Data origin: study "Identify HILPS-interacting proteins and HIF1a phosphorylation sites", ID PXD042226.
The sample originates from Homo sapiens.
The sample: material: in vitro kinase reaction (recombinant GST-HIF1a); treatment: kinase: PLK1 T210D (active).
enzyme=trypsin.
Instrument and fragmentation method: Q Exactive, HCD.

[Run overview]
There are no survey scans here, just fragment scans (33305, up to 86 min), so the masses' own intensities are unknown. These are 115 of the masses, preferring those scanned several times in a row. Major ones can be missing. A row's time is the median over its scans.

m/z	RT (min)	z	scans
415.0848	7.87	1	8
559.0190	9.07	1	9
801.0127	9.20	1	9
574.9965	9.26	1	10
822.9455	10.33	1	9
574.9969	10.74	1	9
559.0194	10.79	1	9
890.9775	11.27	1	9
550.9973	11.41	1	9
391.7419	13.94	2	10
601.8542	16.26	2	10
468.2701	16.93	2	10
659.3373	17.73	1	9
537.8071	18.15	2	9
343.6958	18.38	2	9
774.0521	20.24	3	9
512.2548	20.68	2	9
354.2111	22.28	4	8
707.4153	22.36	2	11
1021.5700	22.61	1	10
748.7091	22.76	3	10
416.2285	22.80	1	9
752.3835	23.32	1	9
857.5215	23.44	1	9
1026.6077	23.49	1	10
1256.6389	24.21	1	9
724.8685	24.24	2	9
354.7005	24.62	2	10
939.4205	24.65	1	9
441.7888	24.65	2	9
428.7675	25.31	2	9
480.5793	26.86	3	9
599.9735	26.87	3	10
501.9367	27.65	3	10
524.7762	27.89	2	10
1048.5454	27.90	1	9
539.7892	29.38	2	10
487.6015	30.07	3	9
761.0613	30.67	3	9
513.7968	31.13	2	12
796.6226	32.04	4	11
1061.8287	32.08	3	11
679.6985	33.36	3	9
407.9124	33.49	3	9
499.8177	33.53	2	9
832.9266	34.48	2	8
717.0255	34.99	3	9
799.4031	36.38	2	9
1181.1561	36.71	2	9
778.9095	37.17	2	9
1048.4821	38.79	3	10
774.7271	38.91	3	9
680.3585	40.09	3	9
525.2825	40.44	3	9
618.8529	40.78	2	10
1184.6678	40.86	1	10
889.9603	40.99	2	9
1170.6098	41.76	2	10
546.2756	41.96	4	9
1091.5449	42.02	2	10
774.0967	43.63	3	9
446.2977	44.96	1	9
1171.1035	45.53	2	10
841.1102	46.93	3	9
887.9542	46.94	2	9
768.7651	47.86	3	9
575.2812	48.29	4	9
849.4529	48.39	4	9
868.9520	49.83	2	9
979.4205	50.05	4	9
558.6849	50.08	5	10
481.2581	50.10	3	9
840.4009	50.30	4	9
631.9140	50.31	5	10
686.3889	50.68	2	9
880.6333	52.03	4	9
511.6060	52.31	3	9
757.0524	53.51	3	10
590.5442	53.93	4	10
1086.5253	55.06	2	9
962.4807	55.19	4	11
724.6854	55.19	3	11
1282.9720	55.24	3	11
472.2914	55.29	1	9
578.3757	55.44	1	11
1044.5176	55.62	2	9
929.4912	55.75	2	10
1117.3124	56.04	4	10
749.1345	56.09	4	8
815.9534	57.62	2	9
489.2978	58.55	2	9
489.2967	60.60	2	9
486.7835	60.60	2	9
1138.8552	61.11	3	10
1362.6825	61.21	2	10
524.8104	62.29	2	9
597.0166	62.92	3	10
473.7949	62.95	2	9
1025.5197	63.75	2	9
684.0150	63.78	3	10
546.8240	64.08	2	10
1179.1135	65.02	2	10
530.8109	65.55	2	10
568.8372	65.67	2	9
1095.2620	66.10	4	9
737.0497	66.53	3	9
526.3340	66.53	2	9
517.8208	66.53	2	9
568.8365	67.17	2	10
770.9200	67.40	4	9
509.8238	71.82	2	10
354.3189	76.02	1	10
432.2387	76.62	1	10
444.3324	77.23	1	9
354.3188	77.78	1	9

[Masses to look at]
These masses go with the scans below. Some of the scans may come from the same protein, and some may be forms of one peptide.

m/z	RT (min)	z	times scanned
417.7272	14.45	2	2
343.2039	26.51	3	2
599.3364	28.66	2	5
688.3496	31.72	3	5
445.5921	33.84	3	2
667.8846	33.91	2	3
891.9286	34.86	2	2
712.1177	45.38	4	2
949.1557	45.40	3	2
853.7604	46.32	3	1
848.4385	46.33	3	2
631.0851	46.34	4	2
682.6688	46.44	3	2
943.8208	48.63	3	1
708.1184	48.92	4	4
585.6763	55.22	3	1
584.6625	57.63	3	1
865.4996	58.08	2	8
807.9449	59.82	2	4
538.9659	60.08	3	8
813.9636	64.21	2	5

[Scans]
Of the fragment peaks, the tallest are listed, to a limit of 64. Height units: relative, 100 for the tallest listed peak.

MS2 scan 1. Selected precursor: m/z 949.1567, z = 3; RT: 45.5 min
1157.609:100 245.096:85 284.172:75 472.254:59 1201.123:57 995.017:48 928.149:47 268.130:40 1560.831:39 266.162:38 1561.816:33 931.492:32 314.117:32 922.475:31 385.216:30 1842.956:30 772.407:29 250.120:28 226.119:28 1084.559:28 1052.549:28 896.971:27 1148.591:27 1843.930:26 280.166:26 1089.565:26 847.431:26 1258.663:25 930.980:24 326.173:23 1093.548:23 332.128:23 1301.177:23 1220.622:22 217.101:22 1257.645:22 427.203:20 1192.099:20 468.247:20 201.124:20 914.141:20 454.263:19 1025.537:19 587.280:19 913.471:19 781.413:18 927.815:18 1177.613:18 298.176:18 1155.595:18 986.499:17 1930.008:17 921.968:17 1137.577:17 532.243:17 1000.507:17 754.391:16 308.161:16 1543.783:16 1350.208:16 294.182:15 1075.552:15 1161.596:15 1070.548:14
Suggested sequence: M[+15.9949]PSLSPIDKNWPSRPYLFLDSTHK
Confidence: almost certain
Peaks accounted for:
1157.609: y19 2+
245.096: b2
284.172: y2
472.254: y4
1201.123: y20 2+
995.017: y16 2+
928.149: precursor-CH4SO 3+ iso1
268.130: b3-CH4SO
1560.831: y13
266.162: y2-H2O
1561.816: b14-CH4SO
314.117: b3-H2O
922.475: y15-NH3 2+
385.216: y3
1842.956: y15-H2O
772.407: y13-NH3 2+
1052.549: y17 2+
1148.591: y19-H2O 2+
1843.930: y15-NH3
280.166: internal-PSL-H2O
847.431: y7
930.980: y15 2+
326.173: internal-PID
332.128: b3
1301.177: y22 2+
1220.622: y10
217.101: a2
1257.645: y21 2+
427.203: b4-H2O
1192.099: y20-H2O 2+
468.247: b5-CH4SO
201.124: internal-SL
454.263: internal-PIDK
587.280: y5
927.815: precursor-CH4SO 3+
298.176: internal-PSL
986.499: y16-NH3 2+
921.968: y15-H2O 2+
532.243: b5
754.391: internal-PIDKNW
1543.783: y13-NH3

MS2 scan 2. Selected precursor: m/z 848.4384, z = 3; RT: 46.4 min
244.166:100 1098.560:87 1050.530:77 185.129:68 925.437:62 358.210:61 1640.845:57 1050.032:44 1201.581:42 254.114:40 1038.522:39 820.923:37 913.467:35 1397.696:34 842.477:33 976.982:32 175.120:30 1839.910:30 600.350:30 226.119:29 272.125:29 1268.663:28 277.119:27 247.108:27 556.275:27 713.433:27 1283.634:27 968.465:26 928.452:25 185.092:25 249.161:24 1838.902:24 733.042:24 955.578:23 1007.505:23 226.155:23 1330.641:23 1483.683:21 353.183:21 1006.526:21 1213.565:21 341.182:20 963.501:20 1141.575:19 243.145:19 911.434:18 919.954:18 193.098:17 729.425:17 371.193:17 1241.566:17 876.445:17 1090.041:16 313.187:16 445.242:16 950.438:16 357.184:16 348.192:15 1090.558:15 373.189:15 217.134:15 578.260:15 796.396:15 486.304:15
Suggested sequence: ALYPSSVGQPFQGAYLEINKNPK, carrying a sodium ion in place of a proton (+21.982 Da) at an undetermined site
Confidence: highly likely
Peaks accounted for:
244.166: y2
1098.560: y20 2+
1050.530: y19 2+ iso1
185.129: b2
358.210: y3
1640.845: y14
1050.032: y19 2+
254.114: internal-PSS-H2O
820.923: y14 2+
913.467: y16 2+
600.350: y5
272.125: internal-PSS
1268.663: y11
556.275: internal-PSSVGQ
713.433: y6
226.155: y2-H2O
1006.526: y18 2+
341.182: y3-NH3
1141.575: b21-H2O 2+
371.193: internal-PSSV
876.445: y15-NH3 2+
1090.041: y20-NH3 2+
445.242: b4
348.192: b3
373.189: internal-QPF
486.304: y4

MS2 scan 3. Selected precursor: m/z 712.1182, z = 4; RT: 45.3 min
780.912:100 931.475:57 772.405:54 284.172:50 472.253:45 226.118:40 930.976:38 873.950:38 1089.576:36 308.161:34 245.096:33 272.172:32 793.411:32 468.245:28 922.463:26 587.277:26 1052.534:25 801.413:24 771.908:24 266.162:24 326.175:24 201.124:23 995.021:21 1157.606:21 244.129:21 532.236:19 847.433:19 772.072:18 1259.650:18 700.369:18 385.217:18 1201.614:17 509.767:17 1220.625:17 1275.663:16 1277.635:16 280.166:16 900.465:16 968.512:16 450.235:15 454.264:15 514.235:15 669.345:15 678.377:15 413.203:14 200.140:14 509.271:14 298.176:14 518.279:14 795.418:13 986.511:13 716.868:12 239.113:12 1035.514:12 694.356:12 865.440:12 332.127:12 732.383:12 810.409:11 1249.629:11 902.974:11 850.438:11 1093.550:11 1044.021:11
The same neutral mass as scan 1, in a different charge state and at about the same time. Shared peaks include scan 1's y4, y5, y7, y10, y15 2+, y16 2+, y17 2+ and y19 2+.
Suggested sequence: M[+15.9949]PSLSPIDKNWPSRPYLFLDSTHK
Confidence: almost certain
Peaks accounted for:
780.912: y13 2+
931.475: y15 2+ iso1
772.405: y13-NH3 2+
284.172: y2
472.253: y4
930.976: y15 2+
873.950: y14 2+
245.096: b2
793.411: b8-CH4SO
468.245: b5-CH4SO
922.463: y15-NH3 2+
587.277: y5
1052.534: y17 2+
771.908: y13-H2O 2+
266.162: y2-H2O
201.124: internal-SL
995.021: y16 2+
1157.606: y19 2+
244.129: internal-DK
532.236: b5
847.433: y7
772.072: y19 3+
700.369: y6
385.217: y3
1220.625: y10
280.166: internal-PSL-H2O
454.264: internal-PIDK
514.235: b5-H2O
413.203: internal-SPID
298.176: internal-PSL
986.511: y16-NH3 2+
239.113: internal-TH
865.440: y14-NH3 2+
332.127: b3
732.383: y12 2+
1044.021: y17-NH3 2+

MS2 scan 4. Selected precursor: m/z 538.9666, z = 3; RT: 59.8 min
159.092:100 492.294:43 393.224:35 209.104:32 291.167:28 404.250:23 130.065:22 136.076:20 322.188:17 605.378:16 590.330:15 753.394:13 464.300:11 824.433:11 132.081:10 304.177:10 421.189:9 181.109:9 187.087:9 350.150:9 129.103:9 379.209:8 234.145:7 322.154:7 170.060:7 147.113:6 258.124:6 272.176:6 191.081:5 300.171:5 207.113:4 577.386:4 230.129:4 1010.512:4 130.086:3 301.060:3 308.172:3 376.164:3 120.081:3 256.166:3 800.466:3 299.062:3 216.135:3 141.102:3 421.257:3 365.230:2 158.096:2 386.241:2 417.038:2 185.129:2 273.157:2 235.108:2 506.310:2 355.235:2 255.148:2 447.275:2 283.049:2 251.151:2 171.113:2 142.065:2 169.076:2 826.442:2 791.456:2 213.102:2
Suggested sequence: HAIAVIWAYWLGSK
Confidence: almost certain
Peaks accounted for:
159.092: imm W
492.294: b5
393.224: b4
209.104: b2
291.167: y3
404.250: y4
136.076: imm Y
322.188: b3
605.378: b6
590.330: y5
753.394: y6
464.300: a5
824.433: y7
304.177: b3-H2O
421.189: internal-WAY
181.109: a2
350.150: internal-YW
129.103: y1-H2O
234.145: y2
322.154: internal-YW-CO
147.113: y1
258.124: internal-WA
272.176: internal-IW-CO
300.171: internal-IW
207.113: internal-AY-CO
577.386: a6
230.129: internal-WA-CO
1010.512: y8
130.086: y1-NH3
256.166: internal-AIA
216.135: y2-H2O
365.230: a4
386.241: y4-H2O
185.129: internal-AI
273.157: y3-H2O
235.108: internal-AY
355.235: internal-AIAV
171.113: internal-AV
791.456: b7

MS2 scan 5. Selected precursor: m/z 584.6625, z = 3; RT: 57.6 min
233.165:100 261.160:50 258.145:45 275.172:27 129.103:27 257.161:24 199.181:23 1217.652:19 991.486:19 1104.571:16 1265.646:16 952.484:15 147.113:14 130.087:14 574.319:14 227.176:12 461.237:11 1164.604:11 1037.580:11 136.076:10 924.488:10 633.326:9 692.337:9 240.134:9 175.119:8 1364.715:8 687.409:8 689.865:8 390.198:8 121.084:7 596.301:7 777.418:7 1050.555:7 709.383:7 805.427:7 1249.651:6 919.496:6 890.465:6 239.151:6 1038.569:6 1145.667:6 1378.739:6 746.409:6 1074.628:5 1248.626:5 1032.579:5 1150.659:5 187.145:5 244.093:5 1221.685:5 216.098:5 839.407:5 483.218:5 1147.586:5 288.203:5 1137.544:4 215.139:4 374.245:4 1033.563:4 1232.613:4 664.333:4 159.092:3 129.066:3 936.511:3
Suggested sequence: unidentified

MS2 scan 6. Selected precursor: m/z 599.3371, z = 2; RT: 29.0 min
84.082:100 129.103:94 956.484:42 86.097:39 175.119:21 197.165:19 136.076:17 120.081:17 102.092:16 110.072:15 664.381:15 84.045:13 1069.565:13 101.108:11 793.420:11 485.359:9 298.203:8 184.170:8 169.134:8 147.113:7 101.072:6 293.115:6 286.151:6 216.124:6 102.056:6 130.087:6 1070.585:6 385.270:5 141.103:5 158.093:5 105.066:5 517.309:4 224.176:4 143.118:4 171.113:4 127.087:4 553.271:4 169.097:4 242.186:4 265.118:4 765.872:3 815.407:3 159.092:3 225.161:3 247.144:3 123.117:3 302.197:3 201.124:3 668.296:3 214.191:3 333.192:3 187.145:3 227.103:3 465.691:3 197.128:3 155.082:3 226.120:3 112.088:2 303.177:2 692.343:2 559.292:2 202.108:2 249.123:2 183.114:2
Suggested sequence: KIYEFTLQR
Confidence: almost certain
Peaks accounted for:
84.082: imm K-NH3
956.484: y7
86.097: imm L/I
175.119: y1
136.076: imm Y
120.081: imm F
664.381: y5
84.045: imm E-H2O
1069.565: y8
101.108: a1
793.420: y6
101.072: imm Q
286.151: y2-NH3
102.056: imm E
158.093: y1-NH3
517.309: y4
224.176: b2-H2O
242.186: b2
225.161: b2-NH3
214.191: a2
112.088: imm R-NH3
303.177: y2

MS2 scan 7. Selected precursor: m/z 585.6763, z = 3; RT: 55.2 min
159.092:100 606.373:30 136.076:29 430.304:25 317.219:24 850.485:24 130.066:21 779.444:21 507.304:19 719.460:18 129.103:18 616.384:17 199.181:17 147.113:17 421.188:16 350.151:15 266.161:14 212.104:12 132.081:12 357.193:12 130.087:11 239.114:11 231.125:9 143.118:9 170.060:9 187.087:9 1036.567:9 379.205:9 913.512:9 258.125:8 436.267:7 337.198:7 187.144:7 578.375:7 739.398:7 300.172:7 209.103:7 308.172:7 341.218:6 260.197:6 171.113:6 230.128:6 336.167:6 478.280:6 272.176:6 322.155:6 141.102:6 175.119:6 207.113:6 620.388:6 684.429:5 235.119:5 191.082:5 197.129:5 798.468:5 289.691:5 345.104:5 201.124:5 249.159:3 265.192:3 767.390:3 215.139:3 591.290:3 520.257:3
Suggested sequence: KHAVAVIWAYWLGLK
Confidence: almost certain
Peaks accounted for:
159.092: imm W
606.373: b6
136.076: imm Y
430.304: y4
317.219: y3
850.485: y7
779.444: y6
507.304: b5
719.460: b7
129.103: y1-H2O
616.384: y5
147.113: y1
421.188: internal-WAY
350.151: internal-YW
266.161: b2
357.193: internal-WLG
130.087: y1-NH3
143.118: internal-AV-CO
1036.567: y8
258.125: internal-WA
436.267: b4
337.198: b3
578.375: a6
300.172: internal-IW
209.103: internal-HA
308.172: internal-HAV
341.218: internal-AVAV
260.197: y2
171.113: internal-AV
230.128: internal-WA-CO
272.176: internal-IW-CO
322.155: internal-YW-CO
520.257: internal-YWLG

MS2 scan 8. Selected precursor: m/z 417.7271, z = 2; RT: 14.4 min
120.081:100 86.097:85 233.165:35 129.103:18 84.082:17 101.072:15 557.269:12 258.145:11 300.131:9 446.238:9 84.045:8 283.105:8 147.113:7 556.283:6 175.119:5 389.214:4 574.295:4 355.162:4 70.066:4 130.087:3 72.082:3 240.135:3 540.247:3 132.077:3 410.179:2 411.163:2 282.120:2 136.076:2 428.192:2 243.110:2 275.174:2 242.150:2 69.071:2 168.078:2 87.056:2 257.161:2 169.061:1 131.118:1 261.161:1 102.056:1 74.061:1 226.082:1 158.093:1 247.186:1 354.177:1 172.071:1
Suggested sequence: FIQGNQK
Confidence: almost certain
Peaks accounted for:
120.081: imm F
86.097: imm L/I
233.165: a2
129.103: y1-H2O
84.082: imm K-NH3
101.072: imm Q
557.269: y5-NH3
258.145: y2-NH3
300.131: internal-QGN
446.238: b4
84.045: imm Q-NH3
147.113: y1
389.214: b3
574.295: y5
130.087: y1-NH3
428.192: internal-QGNQ
243.110: internal-NQ
275.174: y2
242.150: internal-IQ
87.056: imm N
257.161: y2-H2O
261.161: b2
172.071: internal-GN

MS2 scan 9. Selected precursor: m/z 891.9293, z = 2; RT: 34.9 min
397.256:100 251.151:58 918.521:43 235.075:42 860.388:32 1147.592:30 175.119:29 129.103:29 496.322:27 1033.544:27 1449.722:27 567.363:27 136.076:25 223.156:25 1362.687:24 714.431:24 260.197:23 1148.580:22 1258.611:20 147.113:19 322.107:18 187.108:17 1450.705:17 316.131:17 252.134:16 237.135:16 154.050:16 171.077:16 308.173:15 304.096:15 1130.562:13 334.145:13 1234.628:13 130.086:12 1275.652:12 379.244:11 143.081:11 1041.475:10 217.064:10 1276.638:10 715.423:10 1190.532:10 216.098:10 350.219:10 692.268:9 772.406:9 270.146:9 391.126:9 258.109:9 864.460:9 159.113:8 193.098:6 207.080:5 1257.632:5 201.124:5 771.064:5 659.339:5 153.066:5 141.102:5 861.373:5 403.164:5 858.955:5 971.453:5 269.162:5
Suggested sequence: VSM[+15.9949]SSQNDGFFAVHLK
Confidence: almost certain
Peaks accounted for:
397.256: y3
251.151: internal-HL
918.521: y8
235.075: internal-SM[+15.9949]
1147.592: y10
129.103: y1-H2O
496.322: y4
1033.544: y9
1449.722: y13
567.363: y5
223.156: internal-HL-CO
1362.687: y12
714.431: y6
260.197: y2
147.113: y1
322.107: internal-SM[+15.9949]S
187.108: b2
316.131: b3-H2O
237.135: internal-VH
308.173: internal-AVH
304.096: internal-SM[+15.9949]S-H2O
1130.562: y10-NH3
334.145: b3
130.086: y1-NH3
1275.652: y11
379.244: y3-H2O
217.064: internal-SM[+15.9949]-H2O
216.098: internal-SQ
350.219: internal-VHL
270.146: b3-CH4SO
159.113: a2
207.080: internal-SM[+15.9949]-CO
1257.632: y11-H2O
403.164: b4-H2O

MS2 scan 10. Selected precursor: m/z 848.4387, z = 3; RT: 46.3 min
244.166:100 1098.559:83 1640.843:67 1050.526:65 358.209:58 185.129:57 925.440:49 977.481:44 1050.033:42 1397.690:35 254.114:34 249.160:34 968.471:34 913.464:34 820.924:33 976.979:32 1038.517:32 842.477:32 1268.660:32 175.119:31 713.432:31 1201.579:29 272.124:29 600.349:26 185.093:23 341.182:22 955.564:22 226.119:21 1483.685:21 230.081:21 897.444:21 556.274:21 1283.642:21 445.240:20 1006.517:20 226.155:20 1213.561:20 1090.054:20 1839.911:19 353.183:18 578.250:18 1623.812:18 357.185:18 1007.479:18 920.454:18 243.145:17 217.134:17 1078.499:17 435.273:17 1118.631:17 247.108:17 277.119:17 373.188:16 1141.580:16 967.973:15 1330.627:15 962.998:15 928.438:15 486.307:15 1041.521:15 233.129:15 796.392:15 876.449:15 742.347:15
The same neutral mass and time as scan 2, whose y6, y11, y14, y14 2+, y16 2+, y18 2+, y19 2+ and y20 2+ recur. So this is probably the same peptide, though this scan can't settle it alone.
Suggested sequence: unassigned

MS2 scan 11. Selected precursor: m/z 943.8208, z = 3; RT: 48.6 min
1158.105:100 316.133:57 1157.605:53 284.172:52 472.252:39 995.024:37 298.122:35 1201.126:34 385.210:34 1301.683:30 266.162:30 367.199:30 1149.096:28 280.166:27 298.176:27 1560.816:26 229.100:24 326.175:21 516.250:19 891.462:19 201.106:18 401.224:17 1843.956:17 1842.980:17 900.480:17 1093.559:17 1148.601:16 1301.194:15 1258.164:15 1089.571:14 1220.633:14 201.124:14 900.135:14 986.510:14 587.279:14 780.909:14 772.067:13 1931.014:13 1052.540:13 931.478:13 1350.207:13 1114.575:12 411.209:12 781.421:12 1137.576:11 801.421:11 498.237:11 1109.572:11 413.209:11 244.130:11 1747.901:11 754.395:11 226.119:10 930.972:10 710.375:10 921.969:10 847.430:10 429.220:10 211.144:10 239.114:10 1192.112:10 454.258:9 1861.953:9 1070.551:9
Relative to scan 3, the neutral mass is about 16.00 Da lighter. Recurring here: scan 3's y5, y7, y10, y13 2+, y15 2+, y16 2+, y17 2+ and y19 2+. Shifted by that mass: that scan's b3 to 316.133.
Suggested sequence: MPSLSPIDKNWPSRPYLFLDSTHK
Confidence: almost certain
Peaks accounted for:
1158.105: y19 2+ iso1
316.133: b3
1157.605: y19 2+
284.172: y2
472.252: y4
995.024: y16 2+
298.122: b3-H2O
1201.126: y20 2+
385.210: internal-PSLS
266.162: y2-H2O
1149.096: y19-NH3 2+
280.166: internal-PSL-H2O
298.176: internal-PSL
1560.816: y13
229.100: b2
516.250: b5
201.106: a2
401.224: a4
1148.601: y19-H2O 2+
1301.194: y22 2+
1220.633: y10
201.124: internal-SL
900.135: y23 3+
986.510: y16-NH3 2+
587.279: y5
780.909: y13 2+
1052.540: y17 2+
931.478: y15 2+ iso1
411.209: b4-H2O
498.237: b5-H2O
244.130: internal-DK
930.972: y15 2+
921.969: y15-H2O 2+
847.430: y7
429.220: b4
211.144: internal-PI
239.114: internal-TH
1192.112: y20-H2O 2+

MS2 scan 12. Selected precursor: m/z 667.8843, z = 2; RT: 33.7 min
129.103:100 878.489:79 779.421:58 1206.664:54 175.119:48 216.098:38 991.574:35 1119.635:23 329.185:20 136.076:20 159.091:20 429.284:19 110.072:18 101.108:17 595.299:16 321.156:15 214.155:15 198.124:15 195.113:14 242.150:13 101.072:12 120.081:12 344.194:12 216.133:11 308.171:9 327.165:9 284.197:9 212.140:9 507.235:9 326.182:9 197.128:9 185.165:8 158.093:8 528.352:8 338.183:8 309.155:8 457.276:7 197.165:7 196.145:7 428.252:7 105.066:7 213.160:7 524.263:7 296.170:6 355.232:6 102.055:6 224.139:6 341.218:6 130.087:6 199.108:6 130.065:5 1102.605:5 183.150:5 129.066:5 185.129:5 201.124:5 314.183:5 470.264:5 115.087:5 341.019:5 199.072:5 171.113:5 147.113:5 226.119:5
Suggested sequence: KSQIVIAAWYR
Confidence: almost certain
Peaks accounted for:
878.489: y7
779.421: y6
1206.664: y10
175.119: y1
216.098: internal-SQ
991.574: y8
1119.635: y9
329.185: internal-SQI
136.076: imm Y
159.091: imm W
429.284: a4
101.108: a1
595.299: y4
321.156: y2-NH3
214.155: internal-QI-CO
198.124: b2-H2O
242.150: internal-QI
101.072: imm Q
344.194: b3
216.133: b2
327.165: b3-NH3
284.197: internal-VIA
507.235: y3-NH3
326.182: b3-H2O
185.165: internal-IV-CO
158.093: y1-NH3
338.183: y2
457.276: b4
428.252: internal-SQIV
213.160: internal-IV
524.263: y3
355.232: internal-VIAA
341.218: internal-QIV
199.108: b2-NH3
1102.605: y9-NH3
185.129: internal-IA

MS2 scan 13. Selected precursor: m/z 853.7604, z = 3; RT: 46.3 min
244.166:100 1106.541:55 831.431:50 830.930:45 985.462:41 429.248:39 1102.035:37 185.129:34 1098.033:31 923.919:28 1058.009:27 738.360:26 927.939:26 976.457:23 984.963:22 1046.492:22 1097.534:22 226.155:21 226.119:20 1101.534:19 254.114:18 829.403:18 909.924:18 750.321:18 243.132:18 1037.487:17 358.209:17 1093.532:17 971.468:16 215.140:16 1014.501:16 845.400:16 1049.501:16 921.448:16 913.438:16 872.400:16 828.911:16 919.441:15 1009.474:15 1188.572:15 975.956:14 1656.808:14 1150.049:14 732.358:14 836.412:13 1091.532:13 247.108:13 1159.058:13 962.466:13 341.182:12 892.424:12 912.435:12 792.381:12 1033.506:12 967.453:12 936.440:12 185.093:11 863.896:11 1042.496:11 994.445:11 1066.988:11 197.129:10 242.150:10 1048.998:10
Suggested sequence: ALYPSSVGQPFQGAYLEINKNPK plus a calcium ion in place of two protons (+37.947 Da), site not determined
Confidence: about even
Peaks accounted for:
244.166: y2
1106.541: y20 2+
1102.035: b20 2+ iso1
185.129: b2
1098.033: y20-NH3 2+
1058.009: y19 2+
1097.534: y20-H2O 2+
226.155: y2-H2O
1101.534: b20 2+
358.209: y3
1014.501: y18 2+
1049.501: y19-NH3 2+
921.448: y16 2+
828.911: y14 2+
1656.808: y14
1150.049: b21-NH3 2+
962.466: y17-NH3 2+
341.182: y3-NH3
912.435: y16-H2O 2+
792.381: y21 3+

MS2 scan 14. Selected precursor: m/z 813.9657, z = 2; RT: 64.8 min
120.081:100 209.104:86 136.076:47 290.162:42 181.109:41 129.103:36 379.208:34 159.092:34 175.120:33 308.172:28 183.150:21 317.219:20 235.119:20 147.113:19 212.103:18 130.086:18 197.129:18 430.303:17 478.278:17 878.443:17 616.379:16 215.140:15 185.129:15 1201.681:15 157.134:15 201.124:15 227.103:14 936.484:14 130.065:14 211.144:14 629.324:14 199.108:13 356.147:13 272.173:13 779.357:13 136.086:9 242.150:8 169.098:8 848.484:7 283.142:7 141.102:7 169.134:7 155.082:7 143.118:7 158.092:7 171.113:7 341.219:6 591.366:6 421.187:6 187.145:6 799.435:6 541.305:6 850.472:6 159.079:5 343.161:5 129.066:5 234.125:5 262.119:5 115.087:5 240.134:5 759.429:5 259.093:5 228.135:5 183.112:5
Relative to scan 7, the neutral mass is about 128.09 Da lighter. Shared peaks include scan 7's y1, y3, y4 and y5. Shifted by that mass: that scan's b3 to 209.104 (b2 here), b4 to 308.172 (b3 here), b5 to 379.208 (b4 here), b6 to 478.278 (b5 here), b7 to 591.366 (b6 here).
Suggested sequence: HAVAVIWAYWLGLK
Confidence: almost certain
Peaks accounted for:
209.104: b2
136.076: imm Y
290.162: b3-H2O
181.109: a2
129.103: y1-H2O
379.208: b4
159.092: imm W
308.172: b3
317.219: y3
147.113: y1
130.086: y1-NH3
430.303: y4
478.278: b5
616.379: y5
242.150: internal-AVA
848.484: b8
143.118: internal-AV-CO
171.113: internal-AV
341.219: internal-AVAV
591.366: b6
421.187: internal-WAY
759.429: b7-H2O

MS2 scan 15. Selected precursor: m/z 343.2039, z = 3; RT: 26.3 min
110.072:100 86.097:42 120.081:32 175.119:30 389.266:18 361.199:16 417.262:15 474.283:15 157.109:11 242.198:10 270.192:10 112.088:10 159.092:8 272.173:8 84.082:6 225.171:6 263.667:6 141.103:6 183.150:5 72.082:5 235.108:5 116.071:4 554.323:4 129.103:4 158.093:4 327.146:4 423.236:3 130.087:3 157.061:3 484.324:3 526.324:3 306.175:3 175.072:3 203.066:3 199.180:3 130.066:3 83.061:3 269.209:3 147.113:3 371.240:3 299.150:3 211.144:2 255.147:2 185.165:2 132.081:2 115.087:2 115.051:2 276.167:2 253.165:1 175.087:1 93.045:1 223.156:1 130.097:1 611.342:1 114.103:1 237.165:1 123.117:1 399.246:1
Suggested sequence: RIFHLWR
Confidence: almost certain
Peaks accounted for:
110.072: imm H
86.097: imm L/I
120.081: imm F
175.119: y1
389.266: a3
361.199: y2
417.262: b3
474.283: y3
157.109: y1-H2O
242.198: a2
270.192: b2
112.088: imm R-NH3
159.092: imm W
554.323: b4
158.093: y1-NH3
526.324: a4
306.175: y4 2+
253.165: b2-NH3
611.342: y4

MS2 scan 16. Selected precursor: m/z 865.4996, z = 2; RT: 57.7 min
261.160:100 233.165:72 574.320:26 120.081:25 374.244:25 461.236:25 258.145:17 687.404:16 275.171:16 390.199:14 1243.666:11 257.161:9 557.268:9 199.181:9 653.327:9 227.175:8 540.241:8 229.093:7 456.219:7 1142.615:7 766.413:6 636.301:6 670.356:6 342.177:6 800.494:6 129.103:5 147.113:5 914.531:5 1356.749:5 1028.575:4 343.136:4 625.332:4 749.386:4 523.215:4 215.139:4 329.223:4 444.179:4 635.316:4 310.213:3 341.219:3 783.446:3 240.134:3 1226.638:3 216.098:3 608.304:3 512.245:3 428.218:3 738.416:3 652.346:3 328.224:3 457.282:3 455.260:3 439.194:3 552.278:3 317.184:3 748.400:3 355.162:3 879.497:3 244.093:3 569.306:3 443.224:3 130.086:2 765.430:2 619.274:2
Suggested sequence: IFLLTNNNLLLADQK
Confidence: almost certain
Peaks accounted for:
261.160: b2
233.165: a2
574.320: y5
120.081: imm F
374.244: b3
461.236: y4
258.145: y2-NH3
687.404: y6
275.171: y2
390.199: y3
1243.666: y11
257.161: y2-H2O
199.181: internal-LL-CO
227.175: internal-LL
229.093: internal-NN
456.219: internal-NNNL
1142.615: y10
342.177: internal-NNL
800.494: y7
129.103: y1-H2O
147.113: y1
914.531: y8
1356.749: y12
1028.575: y9
343.136: internal-NNN
215.139: internal-LT
310.213: internal-LLT-H2O
341.219: internal-NLL
1226.638: y11-NH3
216.098: internal-TN
328.224: internal-LLT
455.260: internal-NNLL
244.093: internal-DQ
443.224: y4-H2O
130.086: y1-NH3

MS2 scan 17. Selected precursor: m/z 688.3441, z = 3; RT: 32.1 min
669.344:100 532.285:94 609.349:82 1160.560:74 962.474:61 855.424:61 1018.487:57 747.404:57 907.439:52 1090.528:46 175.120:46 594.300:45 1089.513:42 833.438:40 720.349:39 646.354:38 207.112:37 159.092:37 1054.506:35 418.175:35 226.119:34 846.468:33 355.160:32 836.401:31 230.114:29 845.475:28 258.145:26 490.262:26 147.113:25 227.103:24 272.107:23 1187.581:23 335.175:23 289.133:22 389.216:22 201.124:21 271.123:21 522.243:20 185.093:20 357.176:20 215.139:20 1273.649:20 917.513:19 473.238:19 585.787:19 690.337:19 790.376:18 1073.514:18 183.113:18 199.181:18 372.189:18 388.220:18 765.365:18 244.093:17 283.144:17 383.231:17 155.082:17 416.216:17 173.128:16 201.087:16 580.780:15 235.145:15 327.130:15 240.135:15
Suggested sequence: C[+57.0215]KEAVTTIAAYWHGTQAR
Confidence: almost certain
Peaks accounted for:
669.344: y6
532.285: y5
1160.560: y10
855.424: y7
1018.487: y8
175.120: y1
159.092: imm W
418.175: b3
836.401: b15-H2O 2+
272.107: b2-NH3
335.175: y6 2+
289.133: b2
271.123: b2-H2O
1273.649: y11
790.376: b7
580.780: y10 2+
Likely also present: GQQHASVGAAFYVTGVTNQK [z=3] - y1 147.113, y3 389.216, y4 490.262, b5 522.243, y6 646.354, y7 747.404, b8 765.365, y8 846.468, b10 907.439, b11 1054.506

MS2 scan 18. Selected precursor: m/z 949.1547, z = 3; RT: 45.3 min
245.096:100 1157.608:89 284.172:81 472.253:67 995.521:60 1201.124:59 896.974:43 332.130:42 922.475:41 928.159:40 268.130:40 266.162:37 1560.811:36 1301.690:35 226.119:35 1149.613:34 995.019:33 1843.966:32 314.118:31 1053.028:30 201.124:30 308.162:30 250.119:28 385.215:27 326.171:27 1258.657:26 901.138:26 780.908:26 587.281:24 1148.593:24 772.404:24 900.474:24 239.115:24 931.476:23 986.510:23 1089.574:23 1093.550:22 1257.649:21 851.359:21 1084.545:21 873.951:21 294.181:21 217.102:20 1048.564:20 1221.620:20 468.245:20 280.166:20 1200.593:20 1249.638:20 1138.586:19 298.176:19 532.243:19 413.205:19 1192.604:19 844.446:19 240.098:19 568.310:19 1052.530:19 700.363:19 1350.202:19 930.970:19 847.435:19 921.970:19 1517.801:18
The same neutral mass as scan 3, in a different charge state and at about the same time. Recurring here: that scan's y6, y7, y13 2+, y14 2+, y15 2+, y16 2+, y17 2+ and y19 2+.
Suggested sequence: M[+15.9949]PSLSPIDKNWPSRPYLFLDSTHK
Confidence: almost certain
Peaks accounted for:
245.096: b2
1157.608: y19 2+
284.172: y2
472.253: y4
995.521: y16 2+ iso1
1201.124: y20 2+
332.130: b3
922.475: y15-NH3 2+
268.130: b3-CH4SO
266.162: y2-H2O
1560.811: y13
995.019: y16 2+
314.118: b3-H2O
1053.028: y17 2+ iso1
201.124: internal-SL
385.215: y3
326.171: internal-PID
780.908: y13 2+
587.281: y5
1148.593: y19-H2O 2+
772.404: y13-NH3 2+
239.115: internal-TH
931.476: y15 2+ iso1
986.510: y16-NH3 2+
1257.649: y21 2+
873.951: y14 2+
217.102: a2
1221.620: b11-CH4SO
468.245: b5-CH4SO
280.166: internal-PSL-H2O
298.176: internal-PSL
532.243: b5
413.205: internal-SPID
1192.604: y20-NH3 2+
568.310: internal-PIDKN
1052.530: y17 2+
700.363: y6
930.970: y15 2+
847.435: y7
921.970: y15-H2O 2+

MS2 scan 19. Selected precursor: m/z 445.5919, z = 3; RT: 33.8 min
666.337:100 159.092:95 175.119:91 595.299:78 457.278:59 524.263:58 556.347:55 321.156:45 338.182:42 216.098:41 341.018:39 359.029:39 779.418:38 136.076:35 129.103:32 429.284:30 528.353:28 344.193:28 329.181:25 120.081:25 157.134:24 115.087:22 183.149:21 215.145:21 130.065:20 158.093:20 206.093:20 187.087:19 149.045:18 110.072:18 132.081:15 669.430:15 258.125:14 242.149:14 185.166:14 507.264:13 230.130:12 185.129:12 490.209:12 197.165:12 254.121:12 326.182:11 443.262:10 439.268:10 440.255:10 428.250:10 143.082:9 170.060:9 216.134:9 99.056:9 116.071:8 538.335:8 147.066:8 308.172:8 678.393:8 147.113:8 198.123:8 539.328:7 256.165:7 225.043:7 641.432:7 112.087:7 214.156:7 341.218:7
The same neutral mass as scan 12, at another charge and at about the same time. Shared peaks include scan 12's b2, b3, b4, y1, y2, y3, y4 and y6.
Suggested sequence: KSQIVIAAWYR
Confidence: almost certain
Peaks accounted for:
666.337: y5
159.092: imm W
175.119: y1
595.299: y4
457.278: b4
524.263: y3
556.347: b5
321.156: y2-NH3
338.182: y2
216.098: internal-SQ
779.418: y6
136.076: imm Y
429.284: a4
528.353: a5
344.193: b3
329.181: internal-SQI
157.134: internal-IA-CO
115.087: internal-AA-CO
158.093: y1-NH3
669.430: b6
258.125: internal-AW
242.149: internal-QI
230.130: internal-AW-CO
185.129: internal-IA
254.121: y3-NH3 2+
326.182: b3-H2O
439.268: b4-H2O
440.255: b4-NH3
428.250: internal-SQIV
143.082: internal-AA
216.134: b2
538.335: b5-H2O
198.123: b2-H2O
256.165: internal-IAA
641.432: a6
112.087: imm R-NH3
214.156: internal-QI-CO
341.218: internal-QIV

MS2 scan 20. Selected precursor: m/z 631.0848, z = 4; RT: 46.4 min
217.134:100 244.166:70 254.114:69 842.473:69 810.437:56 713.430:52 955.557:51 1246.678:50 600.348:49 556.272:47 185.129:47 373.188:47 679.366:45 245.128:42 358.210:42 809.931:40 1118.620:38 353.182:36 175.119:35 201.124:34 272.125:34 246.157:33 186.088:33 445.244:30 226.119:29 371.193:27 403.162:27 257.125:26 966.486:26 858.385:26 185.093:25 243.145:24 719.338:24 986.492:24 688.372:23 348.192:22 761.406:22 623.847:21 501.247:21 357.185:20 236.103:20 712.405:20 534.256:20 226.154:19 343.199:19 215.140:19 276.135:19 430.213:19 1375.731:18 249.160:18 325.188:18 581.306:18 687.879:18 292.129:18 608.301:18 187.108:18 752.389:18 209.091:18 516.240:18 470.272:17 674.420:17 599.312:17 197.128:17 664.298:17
Relative to scan 2, this peptide measures about 21.98 Da lighter. Recurring here: that scan's b2, b3, b4, y2, y3, y5 and y6. Shifted by that mass, divided by the ion's charge: scan 2's y11 to 1246.678, y14 2+ to 809.931.
Suggested sequence: ALYPSSVGQPFQGAYLEINKNPK
Confidence: almost certain
Peaks accounted for:
244.166: y2
254.114: internal-PSS-H2O
842.473: y7
810.437: y14 2+ iso1
713.430: y6
955.557: y8
1246.678: y11
600.348: y5
556.272: internal-PSSVGQ
185.129: b2
373.188: internal-QPF
679.366: y12-NH3 2+
358.210: y3
809.931: y14 2+
1118.620: y9
272.125: internal-PSS
445.244: b4
371.193: internal-PSSV
257.125: internal-QGA
348.192: b3
761.406: y13 2+
623.847: y11 2+
501.247: internal-QPFQ
357.185: internal-NKN
226.154: y2-H2O
687.879: y12 2+
292.129: internal-GAY
470.272: internal-INKN

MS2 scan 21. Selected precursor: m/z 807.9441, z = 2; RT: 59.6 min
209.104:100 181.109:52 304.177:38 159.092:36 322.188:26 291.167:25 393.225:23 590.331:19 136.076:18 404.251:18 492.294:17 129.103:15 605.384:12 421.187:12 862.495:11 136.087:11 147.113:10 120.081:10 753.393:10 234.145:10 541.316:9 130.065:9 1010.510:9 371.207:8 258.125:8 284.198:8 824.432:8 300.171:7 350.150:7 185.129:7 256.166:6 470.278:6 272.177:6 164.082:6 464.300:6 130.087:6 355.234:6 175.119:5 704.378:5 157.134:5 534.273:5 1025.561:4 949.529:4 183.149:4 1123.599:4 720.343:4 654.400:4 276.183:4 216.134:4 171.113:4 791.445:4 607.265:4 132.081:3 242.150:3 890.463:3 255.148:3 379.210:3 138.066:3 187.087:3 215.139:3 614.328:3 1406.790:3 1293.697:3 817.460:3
The same neutral mass as scan 4, at another charge and at about the same time. Recurring here: that scan's y1, y2, y3, y4, y5, y6, y7 and y8.
Suggested sequence: HAIAVIWAYWLGSK
Confidence: almost certain
Peaks accounted for:
209.104: b2
181.109: a2
304.177: b3-H2O
159.092: imm W
322.188: b3
291.167: y3
393.225: b4
590.331: y5
136.076: imm Y
404.251: y4
492.294: b5
129.103: y1-H2O
605.384: b6
421.187: internal-WAY
862.495: b8
147.113: y1
753.393: y6
234.145: y2
1010.510: y8
371.207: internal-IWA
258.125: internal-WA
284.198: internal-IAV
824.432: y7
300.171: internal-IW
350.150: internal-YW
185.129: internal-AI
256.166: internal-AIA
470.278: internal-AVIW
272.177: internal-IW-CO
464.300: a5
130.087: y1-NH3
355.234: internal-AIAV
157.134: internal-AI-CO
534.273: internal-IWAY
1025.561: b9
1123.599: y9
216.134: y2-H2O
171.113: internal-AV
607.265: internal-WAYW
1406.790: y12
1293.697: y11

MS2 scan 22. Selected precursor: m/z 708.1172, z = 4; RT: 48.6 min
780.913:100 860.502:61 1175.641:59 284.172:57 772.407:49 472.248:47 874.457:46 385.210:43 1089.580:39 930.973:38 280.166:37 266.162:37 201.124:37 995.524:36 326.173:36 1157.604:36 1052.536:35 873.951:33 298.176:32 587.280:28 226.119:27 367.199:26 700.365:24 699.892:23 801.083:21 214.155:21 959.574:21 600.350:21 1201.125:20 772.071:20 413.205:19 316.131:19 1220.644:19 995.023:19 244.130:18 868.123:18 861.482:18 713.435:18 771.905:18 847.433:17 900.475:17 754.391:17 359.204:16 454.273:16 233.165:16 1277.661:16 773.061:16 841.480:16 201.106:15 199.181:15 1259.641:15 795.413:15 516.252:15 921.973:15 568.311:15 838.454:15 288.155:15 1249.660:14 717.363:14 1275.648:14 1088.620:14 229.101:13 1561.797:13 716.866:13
The same neutral mass as scan 11, in a different charge state and at about the same time. Shared peaks include that scan's y7, y10, y13 2+, y15 2+, y16 2+, y17 2+, y19 2+ and y20 2+.
Suggested sequence: MPSLSPIDKNWPSRPYLFLDSTHK
Confidence: almost certain
Peaks accounted for:
780.913: y13 2+
284.172: y2
772.407: y13-NH3 2+
472.248: y4
874.457: y14 2+ iso1
385.210: internal-PSLS
930.973: y15 2+
280.166: internal-PSL-H2O
266.162: y2-H2O
995.524: y16 2+ iso1
326.173: internal-PID
1157.604: y19 2+
1052.536: y17 2+
873.951: y14 2+
298.176: internal-PSL
587.280: y5
700.365: y6
801.083: y20 3+
1201.125: y20 2+
772.071: y19 3+
413.205: internal-SPID
316.131: b3
1220.644: y10
995.023: y16 2+
771.905: y13-H2O 2+
847.433: y7
754.391: internal-PIDKNW
201.106: a2
516.252: b5
921.973: y15-H2O 2+
568.311: internal-PIDKN
288.155: internal-SLS
229.101: b2

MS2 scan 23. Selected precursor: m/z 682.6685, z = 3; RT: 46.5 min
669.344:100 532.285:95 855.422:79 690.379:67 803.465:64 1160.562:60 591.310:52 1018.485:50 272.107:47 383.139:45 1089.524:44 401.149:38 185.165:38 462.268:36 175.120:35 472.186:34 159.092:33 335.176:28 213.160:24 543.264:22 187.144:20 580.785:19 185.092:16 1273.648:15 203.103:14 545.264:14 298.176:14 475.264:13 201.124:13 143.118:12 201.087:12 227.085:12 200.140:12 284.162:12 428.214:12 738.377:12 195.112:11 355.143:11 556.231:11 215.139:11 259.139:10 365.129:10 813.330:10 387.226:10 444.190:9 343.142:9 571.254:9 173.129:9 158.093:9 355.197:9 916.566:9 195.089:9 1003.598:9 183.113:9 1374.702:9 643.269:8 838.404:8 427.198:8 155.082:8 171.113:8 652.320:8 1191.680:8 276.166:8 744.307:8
Compared with scan 17, this peptide measures about 17.03 Da lighter. Shared peaks include scan 17's y5, y6, y6 2+, y7, y8, y10, y10 2+ and y11. Moved by the same mass: that scan's b2 to 272.107, b3 to 401.149.
Suggested sequence: C[+39.9949]KEAVTTIAAYWHGTQAR
Confidence: more likely than not
Peaks accounted for:
669.344: y6
532.285: y5
855.422: y7
1160.562: y10
1018.485: y8
272.107: b2
383.139: b3-H2O
1089.524: y9
401.149: b3
175.120: y1
472.186: b4
159.092: imm W
335.176: y6 2+
543.264: a5
187.144: internal-TI-CO
580.785: y10 2+
185.092: internal-TT-H2O
1273.648: y11
203.103: internal-TT
545.264: y9 2+
475.264: y4
201.124: internal-VT
143.118: internal-AV-CO
201.087: internal-EA
428.214: y7 2+
738.377: y13 2+
215.139: internal-TI
387.226: internal-TTIA
444.190: a4
571.254: b5
173.129: internal-VT-CO
158.093: y1-NH3
195.089: internal-HG
183.113: internal-VT-H2O
1374.702: y12
838.404: y7-NH3
171.113: internal-AV
652.320: y6-NH3

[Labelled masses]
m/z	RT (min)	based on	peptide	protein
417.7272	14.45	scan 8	FIQGNQK	MYO1B
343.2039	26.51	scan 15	RIFHLWR	MYO1B
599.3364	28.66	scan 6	KIYEFTLQR	MYO1B
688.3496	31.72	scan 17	C[+57.0215]KEAVTTIAAYWHGTQAR	MYO1B
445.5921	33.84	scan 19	KSQIVIAAWYR	MYO1B
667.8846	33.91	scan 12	KSQIVIAAWYR	MYO1B
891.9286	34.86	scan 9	VSM[+15.9949]SSQNDGFFAVHLK	MYO1B
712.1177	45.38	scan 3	M[+15.9949]PSLSPIDKNWPSRPYLFLDSTHK	MYO1B
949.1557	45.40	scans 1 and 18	M[+15.9949]PSLSPIDKNWPSRPYLFLDSTHK	MYO1B
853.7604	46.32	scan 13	ALYPSSVGQPFQGAYLEINKNPK + a calcium ion in place of two protons (+37.947 Da) (site open) (only a guess)	MYO1B, if the peptide is right
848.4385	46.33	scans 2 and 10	ALYPSSVGQPFQGAYLEINKNPK plus a sodium ion in place of a proton (+21.982 Da), site not determined	MYO1B
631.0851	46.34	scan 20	ALYPSSVGQPFQGAYLEINKNPK	MYO1B
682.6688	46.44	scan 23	C[+39.9949]KEAVTTIAAYWHGTQAR (uncertain)	MYO1B, if the peptide is right
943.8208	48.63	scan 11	MPSLSPIDKNWPSRPYLFLDSTHK	MYO1B
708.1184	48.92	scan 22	MPSLSPIDKNWPSRPYLFLDSTHK	MYO1B
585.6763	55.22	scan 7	KHAVAVIWAYWLGLK	MYO1B
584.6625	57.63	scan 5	unknown	-
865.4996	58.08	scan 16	IFLLTNNNLLLADQK	MYO1B
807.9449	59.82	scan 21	HAIAVIWAYWLGSK	MYO1B
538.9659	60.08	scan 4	HAIAVIWAYWLGSK	MYO1B
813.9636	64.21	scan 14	HAVAVIWAYWLGLK	MYO1B

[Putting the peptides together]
- Scans 1, 2, 3, 4, 6, 7, 8, 9, 11, 12, 14, 15, 16, 17, 18, 19, 20, 21 and 22: 12 peptides of Unconventional myosin-Ib (MYO1B, O43795). These scans cover residues 729-739, 779-796, 810-823, 838-852, 868-876, 889-912, 916-922, 953-975, 1007-1021, 1037-1052 and 1110-1116 of its 1136 residues. Scans 13 and 23 may belong here too.